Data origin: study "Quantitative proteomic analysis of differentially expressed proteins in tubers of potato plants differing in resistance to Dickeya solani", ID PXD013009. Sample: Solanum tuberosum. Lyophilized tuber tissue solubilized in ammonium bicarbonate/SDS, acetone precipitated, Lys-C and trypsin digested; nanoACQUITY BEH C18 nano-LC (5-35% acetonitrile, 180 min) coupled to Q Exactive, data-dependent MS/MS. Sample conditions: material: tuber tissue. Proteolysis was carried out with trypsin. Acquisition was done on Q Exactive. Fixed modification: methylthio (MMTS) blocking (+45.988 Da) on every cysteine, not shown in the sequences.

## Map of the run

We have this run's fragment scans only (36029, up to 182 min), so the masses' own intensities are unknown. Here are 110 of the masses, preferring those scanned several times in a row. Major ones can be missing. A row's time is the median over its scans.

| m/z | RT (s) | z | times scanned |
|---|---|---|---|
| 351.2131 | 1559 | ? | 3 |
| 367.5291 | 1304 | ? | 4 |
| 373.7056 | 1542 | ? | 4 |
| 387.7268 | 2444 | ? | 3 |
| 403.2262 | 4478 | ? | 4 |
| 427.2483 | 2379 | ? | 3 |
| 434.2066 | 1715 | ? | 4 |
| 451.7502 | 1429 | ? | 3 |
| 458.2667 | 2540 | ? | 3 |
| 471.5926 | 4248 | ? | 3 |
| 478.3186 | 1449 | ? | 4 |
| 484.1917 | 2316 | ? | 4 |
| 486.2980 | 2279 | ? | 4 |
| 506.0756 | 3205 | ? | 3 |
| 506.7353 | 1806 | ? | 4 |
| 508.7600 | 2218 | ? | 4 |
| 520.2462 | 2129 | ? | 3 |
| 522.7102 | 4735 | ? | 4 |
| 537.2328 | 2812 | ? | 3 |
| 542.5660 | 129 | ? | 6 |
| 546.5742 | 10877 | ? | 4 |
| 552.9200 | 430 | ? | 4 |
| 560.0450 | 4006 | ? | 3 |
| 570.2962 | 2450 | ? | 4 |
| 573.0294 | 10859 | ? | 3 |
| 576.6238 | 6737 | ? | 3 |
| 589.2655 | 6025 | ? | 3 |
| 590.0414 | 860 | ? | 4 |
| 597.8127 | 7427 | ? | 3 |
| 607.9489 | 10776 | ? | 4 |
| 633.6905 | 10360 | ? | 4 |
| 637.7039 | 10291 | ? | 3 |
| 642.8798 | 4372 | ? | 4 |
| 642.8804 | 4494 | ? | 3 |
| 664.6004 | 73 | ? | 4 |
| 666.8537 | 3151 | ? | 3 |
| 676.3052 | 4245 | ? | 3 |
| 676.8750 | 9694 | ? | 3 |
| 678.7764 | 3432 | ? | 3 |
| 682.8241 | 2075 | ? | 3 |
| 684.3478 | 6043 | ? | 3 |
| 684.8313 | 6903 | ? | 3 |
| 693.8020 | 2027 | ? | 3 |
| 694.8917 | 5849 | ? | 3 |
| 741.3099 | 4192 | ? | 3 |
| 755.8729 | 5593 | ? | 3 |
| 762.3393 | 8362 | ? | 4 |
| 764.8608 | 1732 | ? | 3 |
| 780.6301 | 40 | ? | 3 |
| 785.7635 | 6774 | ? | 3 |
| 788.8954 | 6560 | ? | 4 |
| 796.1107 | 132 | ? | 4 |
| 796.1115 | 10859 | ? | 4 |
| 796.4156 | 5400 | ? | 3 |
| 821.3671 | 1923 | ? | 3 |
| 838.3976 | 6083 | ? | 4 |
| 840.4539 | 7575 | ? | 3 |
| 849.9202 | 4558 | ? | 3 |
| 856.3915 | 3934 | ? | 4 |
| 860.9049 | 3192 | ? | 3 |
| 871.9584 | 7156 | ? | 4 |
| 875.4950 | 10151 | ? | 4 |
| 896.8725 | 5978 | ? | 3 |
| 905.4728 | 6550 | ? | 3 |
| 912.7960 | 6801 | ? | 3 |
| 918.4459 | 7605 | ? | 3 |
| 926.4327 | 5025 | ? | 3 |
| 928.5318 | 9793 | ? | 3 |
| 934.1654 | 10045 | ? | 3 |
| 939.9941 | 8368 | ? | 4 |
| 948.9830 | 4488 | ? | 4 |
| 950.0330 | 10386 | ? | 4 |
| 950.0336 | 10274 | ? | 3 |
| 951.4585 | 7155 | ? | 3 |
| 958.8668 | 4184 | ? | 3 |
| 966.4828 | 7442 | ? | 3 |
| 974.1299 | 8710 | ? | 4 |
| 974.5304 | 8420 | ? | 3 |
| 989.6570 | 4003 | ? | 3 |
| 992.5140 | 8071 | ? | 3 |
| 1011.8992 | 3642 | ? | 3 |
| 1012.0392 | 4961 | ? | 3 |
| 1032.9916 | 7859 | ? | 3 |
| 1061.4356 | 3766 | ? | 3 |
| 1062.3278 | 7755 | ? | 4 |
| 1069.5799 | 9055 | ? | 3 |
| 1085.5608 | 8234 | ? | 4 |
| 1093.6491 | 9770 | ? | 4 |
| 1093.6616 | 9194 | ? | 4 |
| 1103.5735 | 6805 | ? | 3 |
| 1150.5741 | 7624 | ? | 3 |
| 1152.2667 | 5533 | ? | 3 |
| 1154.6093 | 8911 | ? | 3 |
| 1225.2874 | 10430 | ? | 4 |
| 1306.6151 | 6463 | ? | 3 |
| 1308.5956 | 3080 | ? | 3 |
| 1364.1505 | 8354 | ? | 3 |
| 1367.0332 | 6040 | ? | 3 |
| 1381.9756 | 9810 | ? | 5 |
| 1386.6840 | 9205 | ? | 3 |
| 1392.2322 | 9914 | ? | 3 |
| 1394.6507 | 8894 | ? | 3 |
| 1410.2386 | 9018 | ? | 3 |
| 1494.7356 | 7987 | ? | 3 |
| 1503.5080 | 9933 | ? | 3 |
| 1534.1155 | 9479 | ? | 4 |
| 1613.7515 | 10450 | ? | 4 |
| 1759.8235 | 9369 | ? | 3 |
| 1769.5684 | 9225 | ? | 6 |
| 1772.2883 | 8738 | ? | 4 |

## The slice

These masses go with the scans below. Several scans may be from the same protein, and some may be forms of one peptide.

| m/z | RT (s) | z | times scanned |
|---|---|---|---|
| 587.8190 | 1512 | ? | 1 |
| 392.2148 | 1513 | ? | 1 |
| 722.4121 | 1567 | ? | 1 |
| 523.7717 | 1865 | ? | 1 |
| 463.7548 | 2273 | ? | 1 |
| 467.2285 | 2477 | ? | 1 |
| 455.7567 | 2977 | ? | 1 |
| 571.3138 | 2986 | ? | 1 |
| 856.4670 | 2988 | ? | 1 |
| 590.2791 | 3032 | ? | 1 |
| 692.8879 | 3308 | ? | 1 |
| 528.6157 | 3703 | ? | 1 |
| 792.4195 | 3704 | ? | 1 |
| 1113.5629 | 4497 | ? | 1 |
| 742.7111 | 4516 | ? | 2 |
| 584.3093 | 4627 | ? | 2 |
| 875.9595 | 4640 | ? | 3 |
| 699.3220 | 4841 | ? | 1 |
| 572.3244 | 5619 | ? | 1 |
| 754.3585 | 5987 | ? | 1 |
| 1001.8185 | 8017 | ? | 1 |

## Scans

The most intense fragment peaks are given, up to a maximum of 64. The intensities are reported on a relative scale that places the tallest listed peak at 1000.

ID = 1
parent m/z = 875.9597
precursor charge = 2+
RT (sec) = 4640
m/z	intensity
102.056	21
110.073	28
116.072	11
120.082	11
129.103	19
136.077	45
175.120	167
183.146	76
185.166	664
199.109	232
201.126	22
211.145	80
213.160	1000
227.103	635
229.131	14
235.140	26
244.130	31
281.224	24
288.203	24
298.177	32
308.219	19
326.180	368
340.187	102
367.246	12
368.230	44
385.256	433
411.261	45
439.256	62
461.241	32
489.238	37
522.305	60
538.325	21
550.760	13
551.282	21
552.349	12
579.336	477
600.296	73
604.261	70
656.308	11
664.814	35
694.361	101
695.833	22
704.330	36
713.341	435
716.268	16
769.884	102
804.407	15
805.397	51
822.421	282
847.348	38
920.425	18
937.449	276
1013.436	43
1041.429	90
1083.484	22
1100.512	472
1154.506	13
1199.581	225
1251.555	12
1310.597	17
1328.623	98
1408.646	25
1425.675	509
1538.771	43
Proposed peptide: LVLPEVYDQDGHPLR (confident, 99%)
Labelled peaks: 102.06 is immonium E, 110.07 is immonium H, 136.08 is immonium Y, 175.12 is y(1), 185.17 is a(2), 199.11 is int PE-CO, 211.15 is int LP, 213.16 is b(2), 227.10 is int PE, 288.20 is y(2), 340.19 is int LPE, 367.25 is y(3)-H2O, 368.23 is y(3)-NH3, 385.26 is y(3), 439.26 is int VLPE, 489.24 is int PEVY, 550.76 is y(9) 2+, 579.34 is y(5), 600.30 is y(10) 2+, 604.26 is int PEVYD, 656.31 is y(11)-NH3 2+, 664.81 is y(11) 2+, 694.36 is y(6), 704.33 is y(12)-H2O 2+, 713.34 is y(12) 2+, 769.88 is y(13) 2+, 804.41 is y(7)-H2O, 805.40 is y(7)-NH3, 822.42 is y(7), 920.43 is y(8)-NH3, 937.45 is y(8), 1083.48 is y(9)-NH3, 1100.51 is y(9), 1199.58 is y(10), 1328.62 is y(11), 1408.65 is y(12)-NH3, 1425.68 is y(12), 1538.77 is y(13)

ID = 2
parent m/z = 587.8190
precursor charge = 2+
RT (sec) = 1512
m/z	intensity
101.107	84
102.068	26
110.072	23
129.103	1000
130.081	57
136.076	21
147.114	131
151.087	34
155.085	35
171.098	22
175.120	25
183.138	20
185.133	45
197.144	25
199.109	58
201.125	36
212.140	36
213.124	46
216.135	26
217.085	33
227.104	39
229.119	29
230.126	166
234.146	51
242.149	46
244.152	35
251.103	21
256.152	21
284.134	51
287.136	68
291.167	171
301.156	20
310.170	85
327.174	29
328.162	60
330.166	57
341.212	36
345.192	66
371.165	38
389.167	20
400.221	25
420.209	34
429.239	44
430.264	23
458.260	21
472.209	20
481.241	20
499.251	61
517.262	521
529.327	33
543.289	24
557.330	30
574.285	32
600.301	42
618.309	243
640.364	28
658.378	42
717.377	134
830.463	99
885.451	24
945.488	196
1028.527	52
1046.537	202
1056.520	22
Proposed peptide: KTDLVTPEGSK (confident, 99%)
Labelled peaks: 101.11 is a(1), 129.10 is y(1)-H2O, 147.11 is y(1), 199.11 is int TP, 201.13 is int VT, 212.14 is b(2)-H2O, 213.12 is b(2)-NH3, 216.14 is y(2)-H2O, 227.10 is int PE, 229.12 is int DL, 234.15 is y(2), 291.17 is y(3), 330.17 is int TDL, 420.21 is y(4), 430.26 is a(4), 458.26 is b(4), 499.25 is y(5)-H2O, 517.26 is y(5), 557.33 is b(5), 600.30 is y(6)-H2O, 618.31 is y(6), 640.36 is b(6)-H2O, 658.38 is b(6), 717.38 is y(7), 830.46 is y(8), 945.49 is y(9), 1028.53 is b(10), 1046.54 is y(10)

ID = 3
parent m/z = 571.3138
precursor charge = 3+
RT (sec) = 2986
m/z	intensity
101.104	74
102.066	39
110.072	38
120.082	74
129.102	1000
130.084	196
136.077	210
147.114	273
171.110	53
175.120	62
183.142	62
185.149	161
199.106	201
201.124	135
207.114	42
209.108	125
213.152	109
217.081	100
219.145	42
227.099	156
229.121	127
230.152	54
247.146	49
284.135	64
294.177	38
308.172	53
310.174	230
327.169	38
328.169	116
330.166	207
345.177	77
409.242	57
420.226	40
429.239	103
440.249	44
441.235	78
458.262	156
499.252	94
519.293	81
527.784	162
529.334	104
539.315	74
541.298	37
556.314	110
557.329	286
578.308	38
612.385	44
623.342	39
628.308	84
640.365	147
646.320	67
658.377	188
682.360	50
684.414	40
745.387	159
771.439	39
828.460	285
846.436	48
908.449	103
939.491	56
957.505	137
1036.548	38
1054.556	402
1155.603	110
Compared with scan 2, the neutral mass is about 537.30 Da heavier. The peaks in common include scan 2's b(4), b(5), b(6) and y(1). Moved by the same mass: scan 2's y(2) to 771.44 (y(6) here), y(3) to 828.46 (y(7) here), y(4) to 957.51 (y(8) here), y(5) to 1054.56 (y(9) here), y(6) to 1155.60 (y(10) here).
Proposed peptide: KTDLVTPEGSKFVYK (confident, 99%)
Labelled peaks: 120.08 is immonium F, 129.10 is y(1)-H2O, 130.08 is y(1)-NH3, 136.08 is immonium Y, 147.11 is y(1), 199.11 is int TP, 201.12 is int VT, 217.08 is int TD, 230.15 is b(2), 247.15 is int FV, 310.17 is y(2), 327.17 is b(3)-H2O, 330.17 is int TDL, 345.18 is b(3), 409.24 is y(3), 420.23 is int GSKF, 440.25 is b(4)-H2O, 441.24 is b(4)-NH3, 458.26 is b(4), 499.25 is int PEGSK, 527.78 is y(9) 2+, 529.33 is a(5), 539.32 is b(5)-H2O, 556.31 is y(4), 557.33 is b(5), 578.31 is y(10) 2+, 640.37 is b(6)-H2O, 646.32 is int PEGSKF, 658.38 is b(6), 684.41 is y(5), 771.44 is y(6), 828.46 is y(7), 939.49 is y(8)-H2O, 957.51 is y(8), 1036.55 is y(9)-H2O, 1054.56 is y(9), 1155.60 is y(10)

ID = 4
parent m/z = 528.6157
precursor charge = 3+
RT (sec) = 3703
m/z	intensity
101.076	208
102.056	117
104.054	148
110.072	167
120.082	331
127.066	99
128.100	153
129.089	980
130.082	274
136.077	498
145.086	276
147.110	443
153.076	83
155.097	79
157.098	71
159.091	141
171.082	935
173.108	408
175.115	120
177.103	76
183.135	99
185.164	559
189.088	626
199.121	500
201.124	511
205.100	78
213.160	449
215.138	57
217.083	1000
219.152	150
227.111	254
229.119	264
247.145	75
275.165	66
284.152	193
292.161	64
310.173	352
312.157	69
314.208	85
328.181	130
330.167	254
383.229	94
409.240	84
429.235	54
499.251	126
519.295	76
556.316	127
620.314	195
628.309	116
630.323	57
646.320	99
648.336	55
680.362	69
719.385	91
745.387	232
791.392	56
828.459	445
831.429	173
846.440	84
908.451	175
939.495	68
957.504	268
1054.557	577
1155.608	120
Compared with scan 3, this peptide measures about 128.09 Da lighter. Recurring here: scan 3's y(2), y(3), y(4), y(7), y(8), y(9) and y(10). Moved by the same mass: scan 3's b(3) to 217.08 (b(2) here), b(4) to 330.17 (b(3) here), b(5) to 429.24 (b(4) here).
Proposed peptide: TDLVTPEGSKFVYK (confident, 99%)
Labelled peaks: 102.06 is immonium E, 120.08 is immonium F, 136.08 is immonium Y, 189.09 is a(2), 217.08 is b(2), 310.17 is y(2), 312.16 is b(3)-H2O, 314.21 is int LVT, 330.17 is b(3), 409.24 is y(3), 429.24 is b(4), 499.25 is int PEGSK, 556.32 is y(4), 646.32 is int PEGSKF, 828.46 is y(7), 939.50 is y(8)-H2O, 957.50 is y(8), 1054.56 is y(9), 1155.61 is y(10)

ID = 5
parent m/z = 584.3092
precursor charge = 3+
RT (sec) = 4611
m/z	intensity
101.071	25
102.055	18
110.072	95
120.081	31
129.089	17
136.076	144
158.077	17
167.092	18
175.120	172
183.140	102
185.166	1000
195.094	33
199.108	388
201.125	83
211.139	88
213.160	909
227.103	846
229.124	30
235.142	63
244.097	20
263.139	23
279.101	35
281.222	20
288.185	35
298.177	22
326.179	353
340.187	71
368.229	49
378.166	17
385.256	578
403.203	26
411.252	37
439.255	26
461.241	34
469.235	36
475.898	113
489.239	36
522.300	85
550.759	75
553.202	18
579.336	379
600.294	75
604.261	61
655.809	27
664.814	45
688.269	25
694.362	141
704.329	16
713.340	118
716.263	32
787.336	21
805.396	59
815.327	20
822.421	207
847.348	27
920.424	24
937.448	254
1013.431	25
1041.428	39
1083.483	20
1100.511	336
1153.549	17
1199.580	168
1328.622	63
Same neutral mass as scan 1, in a different charge state and at about the same time. The peaks in common include scan 1's y(8), y(9), y(9) 2+, y(10), y(10) 2+, y(11), y(11) 2+ and y(12) 2+.
Proposed peptide: LVLPEVYDQDGHPLR (confident, 99%)
Labelled peaks: 101.07 is immonium Q, 102.06 is immonium E, 110.07 is immonium H, 136.08 is immonium Y, 175.12 is y(1), 185.17 is a(2), 199.11 is int PE-CO, 213.16 is b(2), 227.10 is int PE, 235.14 is int VY-CO, 263.14 is int VY, 340.19 is int LPE, 368.23 is y(3)-NH3, 378.17 is int VYD, 385.26 is y(3), 403.20 is y(7)-NH3 2+, 439.26 is int VLPE, 475.90 is y(12) 3+, 550.76 is y(9) 2+, 579.34 is y(5), 600.29 is y(10) 2+, 604.26 is int PEVYD, 655.81 is y(11)-H2O 2+, 664.81 is y(11) 2+, 694.36 is y(6), 704.33 is y(12)-H2O 2+, 713.34 is y(12) 2+, 805.40 is y(7)-NH3, 822.42 is y(7), 920.42 is y(8)-NH3, 937.45 is y(8), 1083.48 is y(9)-NH3, 1100.51 is y(9), 1199.58 is y(10), 1328.62 is y(11)

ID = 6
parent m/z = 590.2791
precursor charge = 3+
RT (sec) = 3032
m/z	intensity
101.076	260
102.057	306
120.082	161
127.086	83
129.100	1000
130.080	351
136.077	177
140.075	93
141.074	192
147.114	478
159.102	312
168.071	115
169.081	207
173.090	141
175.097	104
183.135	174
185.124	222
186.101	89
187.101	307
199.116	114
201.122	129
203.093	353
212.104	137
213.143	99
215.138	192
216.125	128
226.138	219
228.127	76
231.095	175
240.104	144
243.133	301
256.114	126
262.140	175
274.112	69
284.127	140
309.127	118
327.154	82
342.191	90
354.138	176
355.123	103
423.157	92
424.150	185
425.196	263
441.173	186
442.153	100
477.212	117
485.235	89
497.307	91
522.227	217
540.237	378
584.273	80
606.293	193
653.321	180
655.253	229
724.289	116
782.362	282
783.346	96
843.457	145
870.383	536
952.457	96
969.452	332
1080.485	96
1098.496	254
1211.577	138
Proposed peptide: QGADSVLEVSKDDYDK (confident, 99%)
Labelled peaks: 136.08 is immonium Y, 147.11 is y(1), 262.14 is y(2), 354.14 is b(4)-H2O, 355.12 is b(4)-NH3, 425.20 is y(3), 441.17 is b(5)-H2O, 442.15 is b(5)-NH3, 485.24 is y(8) 2+, 522.23 is y(4)-H2O, 540.24 is y(4), 584.27 is precursor-H2O 3+, 606.29 is y(10) 2+, 653.32 is b(7)-H2O, 655.25 is y(5), 782.36 is b(8)-H2O, 783.35 is y(6), 870.38 is y(7), 969.45 is y(8), 1080.49 is y(9)-H2O, 1098.50 is y(9), 1211.58 is y(10)

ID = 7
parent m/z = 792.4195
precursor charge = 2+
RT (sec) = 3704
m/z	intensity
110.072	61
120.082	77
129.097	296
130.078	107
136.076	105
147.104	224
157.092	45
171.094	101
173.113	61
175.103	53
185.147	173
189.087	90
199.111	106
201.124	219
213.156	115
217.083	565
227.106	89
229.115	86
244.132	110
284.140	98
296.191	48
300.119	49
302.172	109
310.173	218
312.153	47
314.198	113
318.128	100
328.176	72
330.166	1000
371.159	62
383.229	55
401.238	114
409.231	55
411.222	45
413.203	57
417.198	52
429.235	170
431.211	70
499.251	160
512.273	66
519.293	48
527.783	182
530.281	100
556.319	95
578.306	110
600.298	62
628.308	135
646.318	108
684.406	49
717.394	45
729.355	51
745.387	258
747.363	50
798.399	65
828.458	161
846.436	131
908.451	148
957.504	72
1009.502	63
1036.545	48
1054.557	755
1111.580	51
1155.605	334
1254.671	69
Same neutral mass as scan 4, at another charge and at about the same time. The peaks in common include scan 4's b(3), b(4), y(2), y(4), y(7), y(8), y(9) and y(10).
Proposed peptide: TDLVTPEGSKFVYK (confident, 99%)
Labelled peaks: 120.08 is immonium F, 136.08 is immonium Y, 189.09 is a(2), 201.12 is int VT, 217.08 is b(2), 302.17 is a(3), 310.17 is y(2), 312.15 is b(3)-H2O, 330.17 is b(3), 371.16 is int PEGS, 401.24 is a(4), 411.22 is b(4)-H2O, 429.24 is b(4), 499.25 is int PEGSK, 512.27 is b(5)-H2O, 527.78 is y(9) 2+, 530.28 is b(5), 556.32 is y(4), 578.31 is y(10) 2+, 646.32 is int PEGSKF, 684.41 is y(5), 828.46 is y(7), 957.50 is y(8), 1036.55 is y(9)-H2O, 1054.56 is y(9), 1155.61 is y(10), 1254.67 is y(11)

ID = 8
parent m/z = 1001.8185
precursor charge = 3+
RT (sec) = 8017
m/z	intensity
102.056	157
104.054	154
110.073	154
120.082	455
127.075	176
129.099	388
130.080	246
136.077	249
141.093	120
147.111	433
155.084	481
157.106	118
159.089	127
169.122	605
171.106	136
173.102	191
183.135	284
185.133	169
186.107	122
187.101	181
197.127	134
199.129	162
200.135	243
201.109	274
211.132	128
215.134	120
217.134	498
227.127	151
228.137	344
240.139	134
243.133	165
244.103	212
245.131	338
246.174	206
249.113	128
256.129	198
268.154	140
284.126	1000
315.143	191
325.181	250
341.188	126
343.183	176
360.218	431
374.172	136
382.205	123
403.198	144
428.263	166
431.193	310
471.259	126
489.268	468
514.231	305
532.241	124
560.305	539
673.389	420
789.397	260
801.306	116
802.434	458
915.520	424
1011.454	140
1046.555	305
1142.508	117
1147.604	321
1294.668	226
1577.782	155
Proposed peptide: LMEGDNTGPINIGNPGEFTMLELAENVK (probable, 95%)
Labelled peaks: 104.05 is immonium M, 120.08 is immonium F, 147.11 is y(1), 217.13 is a(2), 243.13 is int LE, 245.13 is b(2), 256.13 is int TGP, 360.22 is y(3), 374.17 is b(3), 403.20 is a(4), 431.19 is b(4), 471.26 is y(4)-H2O, 489.27 is y(4), 532.24 is int PGEFT, 560.31 is y(5), 673.39 is y(6), 789.40 is y(14) 2+, 801.31 is b(8)-NH3, 802.43 is y(7), 915.52 is y(8), 1011.45 is b(10)-NH3, 1046.56 is y(9), 1142.51 is b(11), 1147.60 is y(10), 1294.67 is y(11), 1577.78 is y(14)

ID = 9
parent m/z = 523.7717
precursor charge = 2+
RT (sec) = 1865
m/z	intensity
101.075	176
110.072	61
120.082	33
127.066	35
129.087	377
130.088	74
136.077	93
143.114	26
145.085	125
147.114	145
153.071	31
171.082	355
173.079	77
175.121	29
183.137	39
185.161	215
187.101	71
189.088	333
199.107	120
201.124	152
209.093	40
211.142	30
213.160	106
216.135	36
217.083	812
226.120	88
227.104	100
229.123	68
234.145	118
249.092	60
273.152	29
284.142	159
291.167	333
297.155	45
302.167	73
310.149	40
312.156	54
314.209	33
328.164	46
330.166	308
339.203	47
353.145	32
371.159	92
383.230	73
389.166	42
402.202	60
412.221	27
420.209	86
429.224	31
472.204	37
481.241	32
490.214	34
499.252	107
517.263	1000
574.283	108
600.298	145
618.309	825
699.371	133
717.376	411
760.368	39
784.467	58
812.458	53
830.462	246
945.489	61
Relative to scan 2, the neutral mass is about 128.09 Da lighter. The peaks in common include that scan's y(2), y(3), y(4), y(5), y(6), y(7), y(8) and y(9). Moved by the same mass: that scan's b(4) to 330.17 (b(3) here).
Proposed peptide: TDLVTPEGSK (confident, 99%)
Labelled peaks: 130.09 is y(1)-NH3, 147.11 is y(1), 189.09 is a(2), 199.11 is int TP, 201.12 is int VT, 209.09 is int PE-H2O, 213.16 is int LV, 216.14 is y(2)-H2O, 217.08 is b(2), 227.10 is int PE, 234.15 is y(2), 291.17 is y(3), 312.16 is b(3)-H2O, 314.21 is int LVT, 330.17 is b(3), 371.16 is int PEGS, 402.20 is y(4)-H2O, 420.21 is y(4), 499.25 is y(5)-H2O, 517.26 is y(5), 600.30 is y(6)-H2O, 618.31 is y(6), 699.37 is y(7)-H2O, 717.38 is y(7), 812.46 is y(8)-H2O, 830.46 is y(8), 945.49 is y(9)

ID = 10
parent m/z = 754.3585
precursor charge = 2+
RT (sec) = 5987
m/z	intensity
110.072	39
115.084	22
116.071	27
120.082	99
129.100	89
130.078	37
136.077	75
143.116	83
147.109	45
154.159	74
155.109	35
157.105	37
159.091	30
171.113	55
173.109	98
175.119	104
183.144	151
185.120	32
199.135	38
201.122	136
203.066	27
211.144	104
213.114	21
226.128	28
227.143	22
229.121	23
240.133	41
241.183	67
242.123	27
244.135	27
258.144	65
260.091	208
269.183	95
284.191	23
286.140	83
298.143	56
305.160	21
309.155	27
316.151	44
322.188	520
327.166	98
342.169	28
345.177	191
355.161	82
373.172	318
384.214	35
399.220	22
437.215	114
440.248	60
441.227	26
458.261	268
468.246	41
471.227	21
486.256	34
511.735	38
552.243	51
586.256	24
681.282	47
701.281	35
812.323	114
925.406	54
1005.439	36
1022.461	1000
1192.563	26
Proposed peptide: LSDGIPLMEDDFR (confident, 99%)
Labelled peaks: 120.08 is immonium F, 171.11 is int GI, 175.12 is y(1), 201.12 is b(2), 203.07 is int SD, 211.14 is int IP, 286.14 is int DGI, 298.14 is b(3)-H2O, 305.16 is y(2)-NH3, 316.15 is b(3), 322.19 is y(2), 345.18 is a(4), 355.16 is b(4)-H2O, 373.17 is b(4), 437.22 is y(3), 458.26 is a(5), 468.25 is b(5)-H2O, 471.23 is int PLME, 486.26 is b(5), 511.74 is y(8) 2+, 552.24 is y(4), 586.26 is int PLMED, 681.28 is y(5), 701.28 is int PLMEDD, 812.32 is y(6), 925.41 is y(7), 1005.44 is y(8)-NH3, 1022.46 is y(8), 1192.56 is y(10)

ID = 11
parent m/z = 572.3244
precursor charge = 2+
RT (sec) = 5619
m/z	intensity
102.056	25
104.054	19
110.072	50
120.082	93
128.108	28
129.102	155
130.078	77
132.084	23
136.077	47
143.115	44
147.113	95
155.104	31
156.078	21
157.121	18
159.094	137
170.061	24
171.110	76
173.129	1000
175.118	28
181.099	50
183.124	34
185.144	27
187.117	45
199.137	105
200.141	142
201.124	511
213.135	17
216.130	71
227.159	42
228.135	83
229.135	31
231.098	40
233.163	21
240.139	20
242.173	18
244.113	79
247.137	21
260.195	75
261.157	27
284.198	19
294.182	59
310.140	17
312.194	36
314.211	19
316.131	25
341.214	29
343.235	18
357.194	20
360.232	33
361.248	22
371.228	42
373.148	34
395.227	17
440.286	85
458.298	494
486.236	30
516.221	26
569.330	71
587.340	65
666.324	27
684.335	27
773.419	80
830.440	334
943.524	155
Proposed peptide: SLLGWEPTIK (confident, 99%)
Labelled peaks: 102.06 is immonium E, 129.10 is y(1)-H2O, 147.11 is y(1), 159.09 is immonium W, 173.13 is a(2), 201.12 is b(2), 260.20 is y(2), 284.20 is int LLG, 294.18 is int PTI-H2O, 312.19 is int PTI, 314.21 is b(3), 316.13 is int WE, 343.24 is y(3)-H2O, 357.19 is int LGW, 361.25 is y(3), 371.23 is b(4), 373.15 is int GWE, 440.29 is y(4)-H2O, 458.30 is y(4), 486.24 is int LGWE, 569.33 is y(5)-H2O, 587.34 is y(5), 773.42 is y(6), 830.44 is y(7), 943.52 is y(8)

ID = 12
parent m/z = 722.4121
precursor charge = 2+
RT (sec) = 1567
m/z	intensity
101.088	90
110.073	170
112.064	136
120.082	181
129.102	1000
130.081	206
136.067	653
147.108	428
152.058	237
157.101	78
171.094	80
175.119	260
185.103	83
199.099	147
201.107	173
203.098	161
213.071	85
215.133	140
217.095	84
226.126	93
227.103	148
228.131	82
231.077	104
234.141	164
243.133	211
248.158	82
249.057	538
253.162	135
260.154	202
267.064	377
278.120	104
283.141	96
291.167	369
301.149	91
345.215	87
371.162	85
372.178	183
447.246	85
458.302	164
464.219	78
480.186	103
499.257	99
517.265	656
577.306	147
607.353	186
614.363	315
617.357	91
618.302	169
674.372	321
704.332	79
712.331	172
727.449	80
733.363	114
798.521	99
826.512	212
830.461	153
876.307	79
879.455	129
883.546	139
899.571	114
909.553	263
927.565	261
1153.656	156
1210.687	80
Compared with scan 2, this peptide measures about 269.19 Da heavier. Recurring here: that scan's y(2), y(3), y(5), y(6) and y(8). Moved by the same mass: that scan's b(4) to 727.45 (b(6) here), b(5) to 826.51 (b(7) here), b(6) to 927.57 (b(8) here).
Proposed peptide: IRKTDLVTPEGSK (confident, 99%)
Labelled peaks: 129.10 is y(1)-H2O, 234.14 is y(2), 253.16 is b(2)-NH3, 291.17 is y(3), 301.15 is y(6)-NH3 2+, 499.26 is y(5)-H2O, 517.27 is y(5), 614.36 is b(5), 618.30 is y(6), 727.45 is b(6), 798.52 is a(7), 826.51 is b(7), 830.46 is y(8), 899.57 is a(8), 909.55 is b(8)-H2O, 927.57 is b(8), 1153.66 is b(10), 1210.69 is b(11)

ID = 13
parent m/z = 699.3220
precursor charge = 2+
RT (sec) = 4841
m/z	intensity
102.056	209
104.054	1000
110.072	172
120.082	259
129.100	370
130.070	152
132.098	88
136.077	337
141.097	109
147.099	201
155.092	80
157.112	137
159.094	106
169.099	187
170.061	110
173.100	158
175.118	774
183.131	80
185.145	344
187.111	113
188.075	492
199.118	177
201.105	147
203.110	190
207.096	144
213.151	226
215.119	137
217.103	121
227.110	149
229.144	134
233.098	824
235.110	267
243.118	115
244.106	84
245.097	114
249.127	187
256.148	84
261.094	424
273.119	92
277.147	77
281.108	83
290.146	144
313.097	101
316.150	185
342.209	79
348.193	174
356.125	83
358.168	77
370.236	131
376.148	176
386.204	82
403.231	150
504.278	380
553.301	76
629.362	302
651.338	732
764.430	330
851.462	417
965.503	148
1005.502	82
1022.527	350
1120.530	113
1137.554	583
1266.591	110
Proposed peptide: MEDGNSIFTLDR (confident, 99%)
Labelled peaks: 102.06 is immonium E, 104.05 is immonium M, 120.08 is immonium F, 175.12 is y(1), 233.10 is a(2), 261.09 is b(2), 273.12 is y(2)-NH3, 290.15 is y(2), 348.19 is int SIF, 386.20 is y(3)-NH3, 403.23 is y(3), 504.28 is y(4), 764.43 is y(6), 851.46 is y(7), 965.50 is y(8), 1005.50 is y(9)-NH3, 1022.53 is y(9), 1120.53 is y(10)-NH3, 1137.55 is y(10), 1266.59 is y(11)

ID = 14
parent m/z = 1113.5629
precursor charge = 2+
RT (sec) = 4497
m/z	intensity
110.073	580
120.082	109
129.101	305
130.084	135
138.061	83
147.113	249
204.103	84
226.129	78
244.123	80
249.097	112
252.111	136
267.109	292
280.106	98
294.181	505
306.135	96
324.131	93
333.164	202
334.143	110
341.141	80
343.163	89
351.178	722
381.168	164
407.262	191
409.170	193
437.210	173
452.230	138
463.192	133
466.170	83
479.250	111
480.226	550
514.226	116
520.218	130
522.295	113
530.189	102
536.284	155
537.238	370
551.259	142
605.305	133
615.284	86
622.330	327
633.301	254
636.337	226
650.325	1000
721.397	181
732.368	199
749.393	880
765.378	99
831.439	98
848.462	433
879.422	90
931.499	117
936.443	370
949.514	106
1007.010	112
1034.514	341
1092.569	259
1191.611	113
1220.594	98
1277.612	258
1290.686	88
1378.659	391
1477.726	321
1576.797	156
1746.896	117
Proposed peptide: VNHEGLVVTGGQVGNENDIFK (confident, 98%)
Labelled peaks: 110.07 is immonium H, 120.08 is immonium F, 129.10 is y(1)-H2O, 130.08 is y(1)-NH3, 147.11 is y(1), 249.10 is int HE-H2O, 252.11 is int NH, 267.11 is int HE, 294.18 is y(2), 324.13 is int HEG, 333.16 is b(3)-H2O, 343.16 is int NDI, 351.18 is b(3), 407.26 is y(3), 463.19 is b(4)-NH3, 480.23 is b(4), 520.22 is b(5)-NH3, 522.30 is y(4), 537.24 is b(5), 622.33 is a(6), 633.30 is b(6)-NH3, 636.34 is y(5), 650.33 is b(6), 721.40 is a(7), 732.37 is b(7)-NH3, 749.39 is b(7), 765.38 is y(6), 831.44 is b(8)-NH3, 848.46 is b(8), 879.42 is y(7), 931.50 is b(9)-H2O, 936.44 is y(8), 949.51 is b(9), 1007.01 is y(19) 2+, 1191.61 is b(12), 1220.59 is y(11), 1277.61 is y(12), 1290.69 is b(13), 1378.66 is y(13), 1477.73 is y(14), 1576.80 is y(15), 1746.90 is y(17)

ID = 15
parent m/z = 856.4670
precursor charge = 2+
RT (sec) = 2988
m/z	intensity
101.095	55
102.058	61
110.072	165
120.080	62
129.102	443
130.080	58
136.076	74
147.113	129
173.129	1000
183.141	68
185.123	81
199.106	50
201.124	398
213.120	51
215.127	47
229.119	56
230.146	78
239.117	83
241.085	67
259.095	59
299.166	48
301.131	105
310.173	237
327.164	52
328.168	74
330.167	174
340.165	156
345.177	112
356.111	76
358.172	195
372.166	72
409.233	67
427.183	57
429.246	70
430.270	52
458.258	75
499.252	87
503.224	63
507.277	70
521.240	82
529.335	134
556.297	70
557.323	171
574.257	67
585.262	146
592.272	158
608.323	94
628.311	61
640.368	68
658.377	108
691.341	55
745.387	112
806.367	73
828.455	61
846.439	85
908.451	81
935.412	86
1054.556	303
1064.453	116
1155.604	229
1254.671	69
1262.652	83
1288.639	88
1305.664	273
The same neutral mass as scan 3, at another charge and at about the same time. The peaks in common include scan 3's b(4), b(5), b(6), y(1), y(2), y(7), y(9) and y(10).
Proposed peptide: KTDLVTPEGSKFVYK (confident, 99%)
Labelled peaks: 120.08 is immonium F, 129.10 is y(1)-H2O, 136.08 is immonium Y, 147.11 is y(1), 213.12 is b(2)-NH3, 230.15 is b(2), 310.17 is y(2), 327.16 is b(3)-H2O, 330.17 is int TDL, 345.18 is b(3), 458.26 is b(4), 499.25 is int PEGSK, 529.34 is a(5), 557.32 is b(5), 640.37 is b(6)-H2O, 658.38 is b(6), 828.46 is y(7), 1054.56 is y(9), 1155.60 is y(10), 1254.67 is y(11)

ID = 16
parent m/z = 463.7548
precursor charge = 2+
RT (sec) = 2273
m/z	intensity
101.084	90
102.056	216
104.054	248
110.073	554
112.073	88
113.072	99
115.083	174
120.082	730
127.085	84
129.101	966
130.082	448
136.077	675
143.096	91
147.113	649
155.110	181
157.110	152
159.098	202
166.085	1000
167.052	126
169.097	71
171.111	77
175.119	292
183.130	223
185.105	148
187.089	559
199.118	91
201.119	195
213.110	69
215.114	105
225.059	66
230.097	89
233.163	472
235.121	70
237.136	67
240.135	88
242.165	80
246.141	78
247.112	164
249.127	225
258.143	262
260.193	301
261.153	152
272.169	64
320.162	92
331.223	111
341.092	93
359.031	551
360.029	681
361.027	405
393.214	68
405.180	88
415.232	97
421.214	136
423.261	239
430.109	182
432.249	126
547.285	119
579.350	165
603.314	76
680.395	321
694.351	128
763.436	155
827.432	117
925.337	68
Proposed peptide: VM[+15.9949]TGVYIK (confident, 99%)
Labelled peaks: 104.05 is immonium M, 129.10 is y(1)-H2O, 136.08 is immonium Y, 147.11 is y(1), 240.14 is int TGV-H2O, 247.11 is b(2), 258.14 is int TGV, 260.19 is y(2), 320.16 is a(3), 405.18 is b(4), 423.26 is y(3), 579.35 is y(5), 603.31 is b(6)-CH4SO, 680.40 is y(6), 763.44 is y(7)-CH4SO, 827.43 is y(7)

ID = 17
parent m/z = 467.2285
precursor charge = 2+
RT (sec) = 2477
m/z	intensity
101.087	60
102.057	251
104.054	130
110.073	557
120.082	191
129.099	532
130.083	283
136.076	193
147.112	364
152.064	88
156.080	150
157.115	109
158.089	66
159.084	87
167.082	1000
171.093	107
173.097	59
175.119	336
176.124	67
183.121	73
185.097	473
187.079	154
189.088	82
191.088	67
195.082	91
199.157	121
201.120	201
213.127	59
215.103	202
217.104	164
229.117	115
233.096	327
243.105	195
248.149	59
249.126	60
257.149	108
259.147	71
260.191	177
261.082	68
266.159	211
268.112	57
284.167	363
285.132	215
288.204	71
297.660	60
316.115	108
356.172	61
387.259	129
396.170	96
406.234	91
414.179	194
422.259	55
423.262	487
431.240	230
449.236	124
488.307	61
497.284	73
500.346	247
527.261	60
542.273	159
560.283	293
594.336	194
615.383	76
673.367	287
Proposed peptide: EMIEFHK (probable, 90%)
Labelled peaks: 102.06 is a(1), 104.05 is immonium M, 110.07 is immonium H, 120.08 is immonium F, 147.11 is y(1), 233.10 is a(2), 266.16 is y(2)-H2O, 414.18 is int EFH, 431.24 is y(3), 527.26 is int IEFH, 542.27 is y(4)-H2O, 560.28 is y(4), 673.37 is y(5)

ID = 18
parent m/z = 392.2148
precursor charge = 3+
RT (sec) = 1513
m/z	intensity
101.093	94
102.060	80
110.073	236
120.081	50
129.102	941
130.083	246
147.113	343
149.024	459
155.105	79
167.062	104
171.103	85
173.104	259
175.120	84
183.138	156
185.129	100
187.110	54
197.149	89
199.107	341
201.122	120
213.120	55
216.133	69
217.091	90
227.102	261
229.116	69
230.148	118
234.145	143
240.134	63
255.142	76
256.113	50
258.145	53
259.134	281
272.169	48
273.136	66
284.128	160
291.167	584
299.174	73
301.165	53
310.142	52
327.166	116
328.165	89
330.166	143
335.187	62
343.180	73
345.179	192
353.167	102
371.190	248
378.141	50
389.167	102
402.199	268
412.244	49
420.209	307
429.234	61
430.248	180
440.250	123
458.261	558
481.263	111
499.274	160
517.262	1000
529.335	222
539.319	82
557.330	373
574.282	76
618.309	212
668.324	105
Same neutral mass as scan 2, in a different charge state and at about the same time. Recurring here: scan 2's b(4), b(5), y(1), y(2), y(3), y(4), y(5) and y(6).
Proposed peptide: KTDLVTPEGSK (confident, 99%)
Labelled peaks: 129.10 is y(1)-H2O, 147.11 is y(1), 199.11 is int TP, 201.12 is int VT, 213.12 is b(2)-NH3, 216.13 is y(2)-H2O, 227.10 is int PE, 229.12 is int DL, 230.15 is b(2), 234.15 is y(2), 259.13 is y(5) 2+, 291.17 is y(3), 327.17 is b(3)-H2O, 330.17 is int TDL, 345.18 is b(3), 402.20 is y(4)-H2O, 420.21 is y(4), 429.23 is int TDLV, 440.25 is b(4)-H2O, 458.26 is b(4), 517.26 is y(5), 529.34 is a(5), 539.32 is b(5)-H2O, 557.33 is b(5), 618.31 is y(6)

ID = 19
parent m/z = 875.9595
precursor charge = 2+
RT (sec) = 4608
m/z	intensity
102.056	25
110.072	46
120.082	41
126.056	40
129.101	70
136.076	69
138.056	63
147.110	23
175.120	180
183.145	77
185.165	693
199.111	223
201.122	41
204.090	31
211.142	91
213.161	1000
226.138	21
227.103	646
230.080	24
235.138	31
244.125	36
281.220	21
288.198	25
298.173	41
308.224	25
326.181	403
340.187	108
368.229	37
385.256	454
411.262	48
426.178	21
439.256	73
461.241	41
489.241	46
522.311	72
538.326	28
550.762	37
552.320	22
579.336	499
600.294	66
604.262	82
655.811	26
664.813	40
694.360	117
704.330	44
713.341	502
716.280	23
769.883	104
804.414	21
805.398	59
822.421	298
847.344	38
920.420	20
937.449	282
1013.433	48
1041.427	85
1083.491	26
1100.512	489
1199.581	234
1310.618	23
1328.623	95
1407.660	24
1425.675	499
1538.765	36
Same precursor as scan 1. The peaks in common include scan 1's y(10), y(10) 2+, y(11), y(11) 2+, y(12), y(12) 2+, y(13) and y(13) 2+.
Proposed peptide: LVLPEVYDQDGHPLR (confident, 99%)
Labelled peaks: 102.06 is immonium E, 110.07 is immonium H, 136.08 is immonium Y, 175.12 is y(1), 185.17 is a(2), 211.14 is int LP, 213.16 is b(2), 227.10 is int PE, 340.19 is int LPE, 368.23 is y(3)-NH3, 385.26 is y(3), 439.26 is int VLPE, 522.31 is y(4), 550.76 is y(9) 2+, 579.34 is y(5), 600.29 is y(10) 2+, 604.26 is int PEVYD, 655.81 is y(11)-H2O 2+, 664.81 is y(11) 2+, 694.36 is y(6), 704.33 is y(12)-H2O 2+, 713.34 is y(12) 2+, 769.88 is y(13) 2+, 804.41 is y(7)-H2O, 805.40 is y(7)-NH3, 822.42 is y(7), 920.42 is y(8)-NH3, 937.45 is y(8), 1083.49 is y(9)-NH3, 1100.51 is y(9), 1199.58 is y(10), 1310.62 is y(11)-H2O, 1328.62 is y(11), 1407.66 is y(12)-H2O, 1425.68 is y(12), 1538.77 is y(13)

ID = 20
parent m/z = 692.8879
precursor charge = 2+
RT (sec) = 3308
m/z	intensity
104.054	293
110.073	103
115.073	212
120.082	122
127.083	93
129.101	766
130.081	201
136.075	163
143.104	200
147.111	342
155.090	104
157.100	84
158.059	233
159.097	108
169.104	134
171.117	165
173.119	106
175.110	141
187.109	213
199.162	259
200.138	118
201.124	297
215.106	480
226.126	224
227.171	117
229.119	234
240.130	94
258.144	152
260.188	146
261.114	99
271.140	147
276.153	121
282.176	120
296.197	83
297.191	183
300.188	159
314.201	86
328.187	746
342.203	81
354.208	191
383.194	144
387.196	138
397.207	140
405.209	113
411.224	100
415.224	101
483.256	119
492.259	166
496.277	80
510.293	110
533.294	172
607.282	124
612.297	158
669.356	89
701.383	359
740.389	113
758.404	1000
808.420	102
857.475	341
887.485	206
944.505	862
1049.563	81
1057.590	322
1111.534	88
Proposed peptide: VDILSVGPAKEEK (confident, 99%)
Labelled peaks: 129.10 is y(1)-H2O, 147.11 is y(1), 187.11 is a(2), 200.14 is int AK, 201.12 is int LS, 229.12 is int DI, 258.14 is y(2)-H2O, 276.15 is y(2), 297.19 is int PAK, 300.19 is a(3), 328.19 is b(3), 342.20 is int DIL, 510.29 is b(5)-H2O, 533.29 is y(4), 701.38 is y(6), 740.39 is y(7)-H2O, 758.40 is y(7), 857.48 is y(8), 944.51 is y(9), 1057.59 is y(10)

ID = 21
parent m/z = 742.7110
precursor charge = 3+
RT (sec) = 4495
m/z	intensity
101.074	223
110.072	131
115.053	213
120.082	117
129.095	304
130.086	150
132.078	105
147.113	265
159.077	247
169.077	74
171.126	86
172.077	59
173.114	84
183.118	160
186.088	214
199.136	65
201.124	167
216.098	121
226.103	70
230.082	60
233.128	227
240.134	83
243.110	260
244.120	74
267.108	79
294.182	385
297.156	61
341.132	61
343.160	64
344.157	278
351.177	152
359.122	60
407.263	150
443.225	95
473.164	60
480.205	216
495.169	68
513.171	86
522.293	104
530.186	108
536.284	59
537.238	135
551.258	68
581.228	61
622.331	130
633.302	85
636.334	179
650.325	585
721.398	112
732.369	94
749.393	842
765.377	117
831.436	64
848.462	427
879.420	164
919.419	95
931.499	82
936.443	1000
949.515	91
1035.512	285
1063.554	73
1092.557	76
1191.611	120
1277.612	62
The same neutral mass as scan 14, at another charge and at about the same time. Recurring here: that scan's y(2), y(3), y(4), y(5), y(6), y(7), y(8) and y(12).
Proposed peptide: VNHEGLVVTGGQVGNENDIFK (confident, 99%)
Labelled peaks: 110.07 is immonium H, 120.08 is immonium F, 130.09 is y(1)-NH3, 147.11 is y(1), 159.08 is int TG, 186.09 is int GQ, 201.12 is int VT, 216.10 is int TGG, 243.11 is int GGQ, 267.11 is int HE, 294.18 is y(2), 343.16 is int NDI, 344.16 is int TGGQ, 351.18 is b(3), 359.12 is int END, 407.26 is y(3), 473.16 is int NEND, 522.29 is y(4), 537.24 is b(5), 622.33 is a(6), 633.30 is b(6)-NH3, 636.33 is y(5), 650.33 is b(6), 721.40 is a(7), 732.37 is b(7)-NH3, 749.39 is b(7), 765.38 is y(6), 831.44 is b(8)-NH3, 848.46 is b(8), 879.42 is y(7), 919.42 is y(8)-NH3, 931.50 is b(9)-H2O, 936.44 is y(8), 949.52 is b(9), 1035.51 is y(9), 1063.55 is b(11), 1191.61 is b(12), 1277.61 is y(12)

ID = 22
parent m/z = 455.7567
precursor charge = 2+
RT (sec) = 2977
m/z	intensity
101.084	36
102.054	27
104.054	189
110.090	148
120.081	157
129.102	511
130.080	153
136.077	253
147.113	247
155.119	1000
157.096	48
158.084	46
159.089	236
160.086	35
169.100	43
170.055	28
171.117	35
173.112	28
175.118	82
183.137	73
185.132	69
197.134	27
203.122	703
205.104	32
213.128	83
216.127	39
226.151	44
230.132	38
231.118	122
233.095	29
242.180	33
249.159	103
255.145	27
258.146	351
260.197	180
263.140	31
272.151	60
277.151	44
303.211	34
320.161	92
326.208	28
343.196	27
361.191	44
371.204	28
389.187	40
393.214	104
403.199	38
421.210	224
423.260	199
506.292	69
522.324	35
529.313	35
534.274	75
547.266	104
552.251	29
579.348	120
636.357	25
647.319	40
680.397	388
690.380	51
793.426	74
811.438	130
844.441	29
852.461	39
Relative to scan 16, this peptide measures about 16.00 Da lighter. The peaks in common include scan 16's y(1), y(2), y(3), y(5) and y(6). Shifted by that mass: scan 16's b(2) to 231.12, b(4) to 389.19, y(7) to 811.44.
Proposed peptide: VMTGVYIK (confident, 99%)
Labelled peaks: 104.05 is immonium M, 129.10 is y(1)-H2O, 136.08 is immonium Y, 147.11 is y(1), 203.12 is a(2), 231.12 is b(2), 258.15 is int TGV, 260.20 is y(2), 320.16 is int GVY, 361.19 is a(4), 389.19 is b(4), 421.21 is int TGVY, 423.26 is y(3), 522.32 is y(4), 579.35 is y(5), 680.40 is y(6), 793.43 is y(7)-H2O, 811.44 is y(7)

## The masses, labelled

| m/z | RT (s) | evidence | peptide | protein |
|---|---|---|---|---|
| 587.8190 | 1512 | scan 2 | KTDLVTPEGSK | Cysteine protease inhibitor 9 (Q00652) |
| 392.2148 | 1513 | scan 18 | KTDLVTPEGSK | Cysteine protease inhibitor 9 (Q00652) |
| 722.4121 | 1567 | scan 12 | IRKTDLVTPEGSK | Cysteine protease inhibitor 9 (Q00652) |
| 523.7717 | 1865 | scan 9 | TDLVTPEGSK | Cysteine protease inhibitor 9 (Q00652) |
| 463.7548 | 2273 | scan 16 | VM[+15.9949]TGVYIK | Cysteine protease inhibitor 9 (Q00652) |
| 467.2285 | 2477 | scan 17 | EMIEFHK | mannose-1-phosphate guanylyltransferase (A0ABQ7UFX0) |
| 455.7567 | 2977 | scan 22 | VMTGVYIK | Cysteine protease inhibitor 9 (Q00652) |
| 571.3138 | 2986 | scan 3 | KTDLVTPEGSKFVYK | Cysteine protease inhibitor 9 (Q00652) |
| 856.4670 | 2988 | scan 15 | KTDLVTPEGSKFVYK | Cysteine protease inhibitor 9 (Q00652) |
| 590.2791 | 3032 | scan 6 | QGADSVLEVSKDDYDK | CT099 (M1B8Q0) |
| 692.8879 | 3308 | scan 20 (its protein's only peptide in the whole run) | VDILSVGPAKEEK | Metal ion binding protein (M1B4Z5) (rests on one peptide) |
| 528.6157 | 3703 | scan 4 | TDLVTPEGSKFVYK | Cysteine protease inhibitor 9 (Q00652) |
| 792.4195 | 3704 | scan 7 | TDLVTPEGSKFVYK | Cysteine protease inhibitor 9 (Q00652) |
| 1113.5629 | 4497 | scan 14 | VNHEGLVVTGGQVGNENDIFK | Cysteine protease inhibitor 9 (Q00652) |
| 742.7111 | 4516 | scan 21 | VNHEGLVVTGGQVGNENDIFK | Cysteine protease inhibitor 9 (Q00652) |
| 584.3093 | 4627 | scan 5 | LVLPEVYDQDGHPLR | Cysteine protease inhibitor 9 (Q00652) |
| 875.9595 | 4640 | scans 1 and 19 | LVLPEVYDQDGHPLR | Cysteine protease inhibitor 9 (Q00652) |
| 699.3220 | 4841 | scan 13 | MEDGNSIFTLDR | CT099 (M1B8Q0) |
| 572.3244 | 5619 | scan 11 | SLLGWEPTIK | UDP-glucuronate decarboxylase (A0ABQ7UZC7) |
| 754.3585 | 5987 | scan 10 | LSDGIPLMEDDFR | UDP-glucuronate decarboxylase (A0ABQ7UZC7) |
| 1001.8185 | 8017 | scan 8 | LMEGDNTGPINIGNPGEFTMLELAENVK | UDP-glucuronate decarboxylase (A0ABQ7UZC7) |

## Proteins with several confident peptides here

- Scans 1, 2, 3, 4, 5, 7, 9, 12, 14, 15, 16, 18, 19, 21 and 22: 8 peptides of Cysteine protease inhibitor 9 (Q00652). These scans cover residues 43-57, 120-127 and 144-181 of its 222 residues.
- Scans 6 and 13: 2 peptides of CT099 (M1B8Q0). These scans cover residues 62-77 and 87-98 of its 408 residues.
- Scans 8, 10 and 11: 3 peptides of UDP-glucuronate decarboxylase (KY290_020677, A0ABQ7UZC7). These scans cover residues 254-281 and 312-334 of its 343 residues.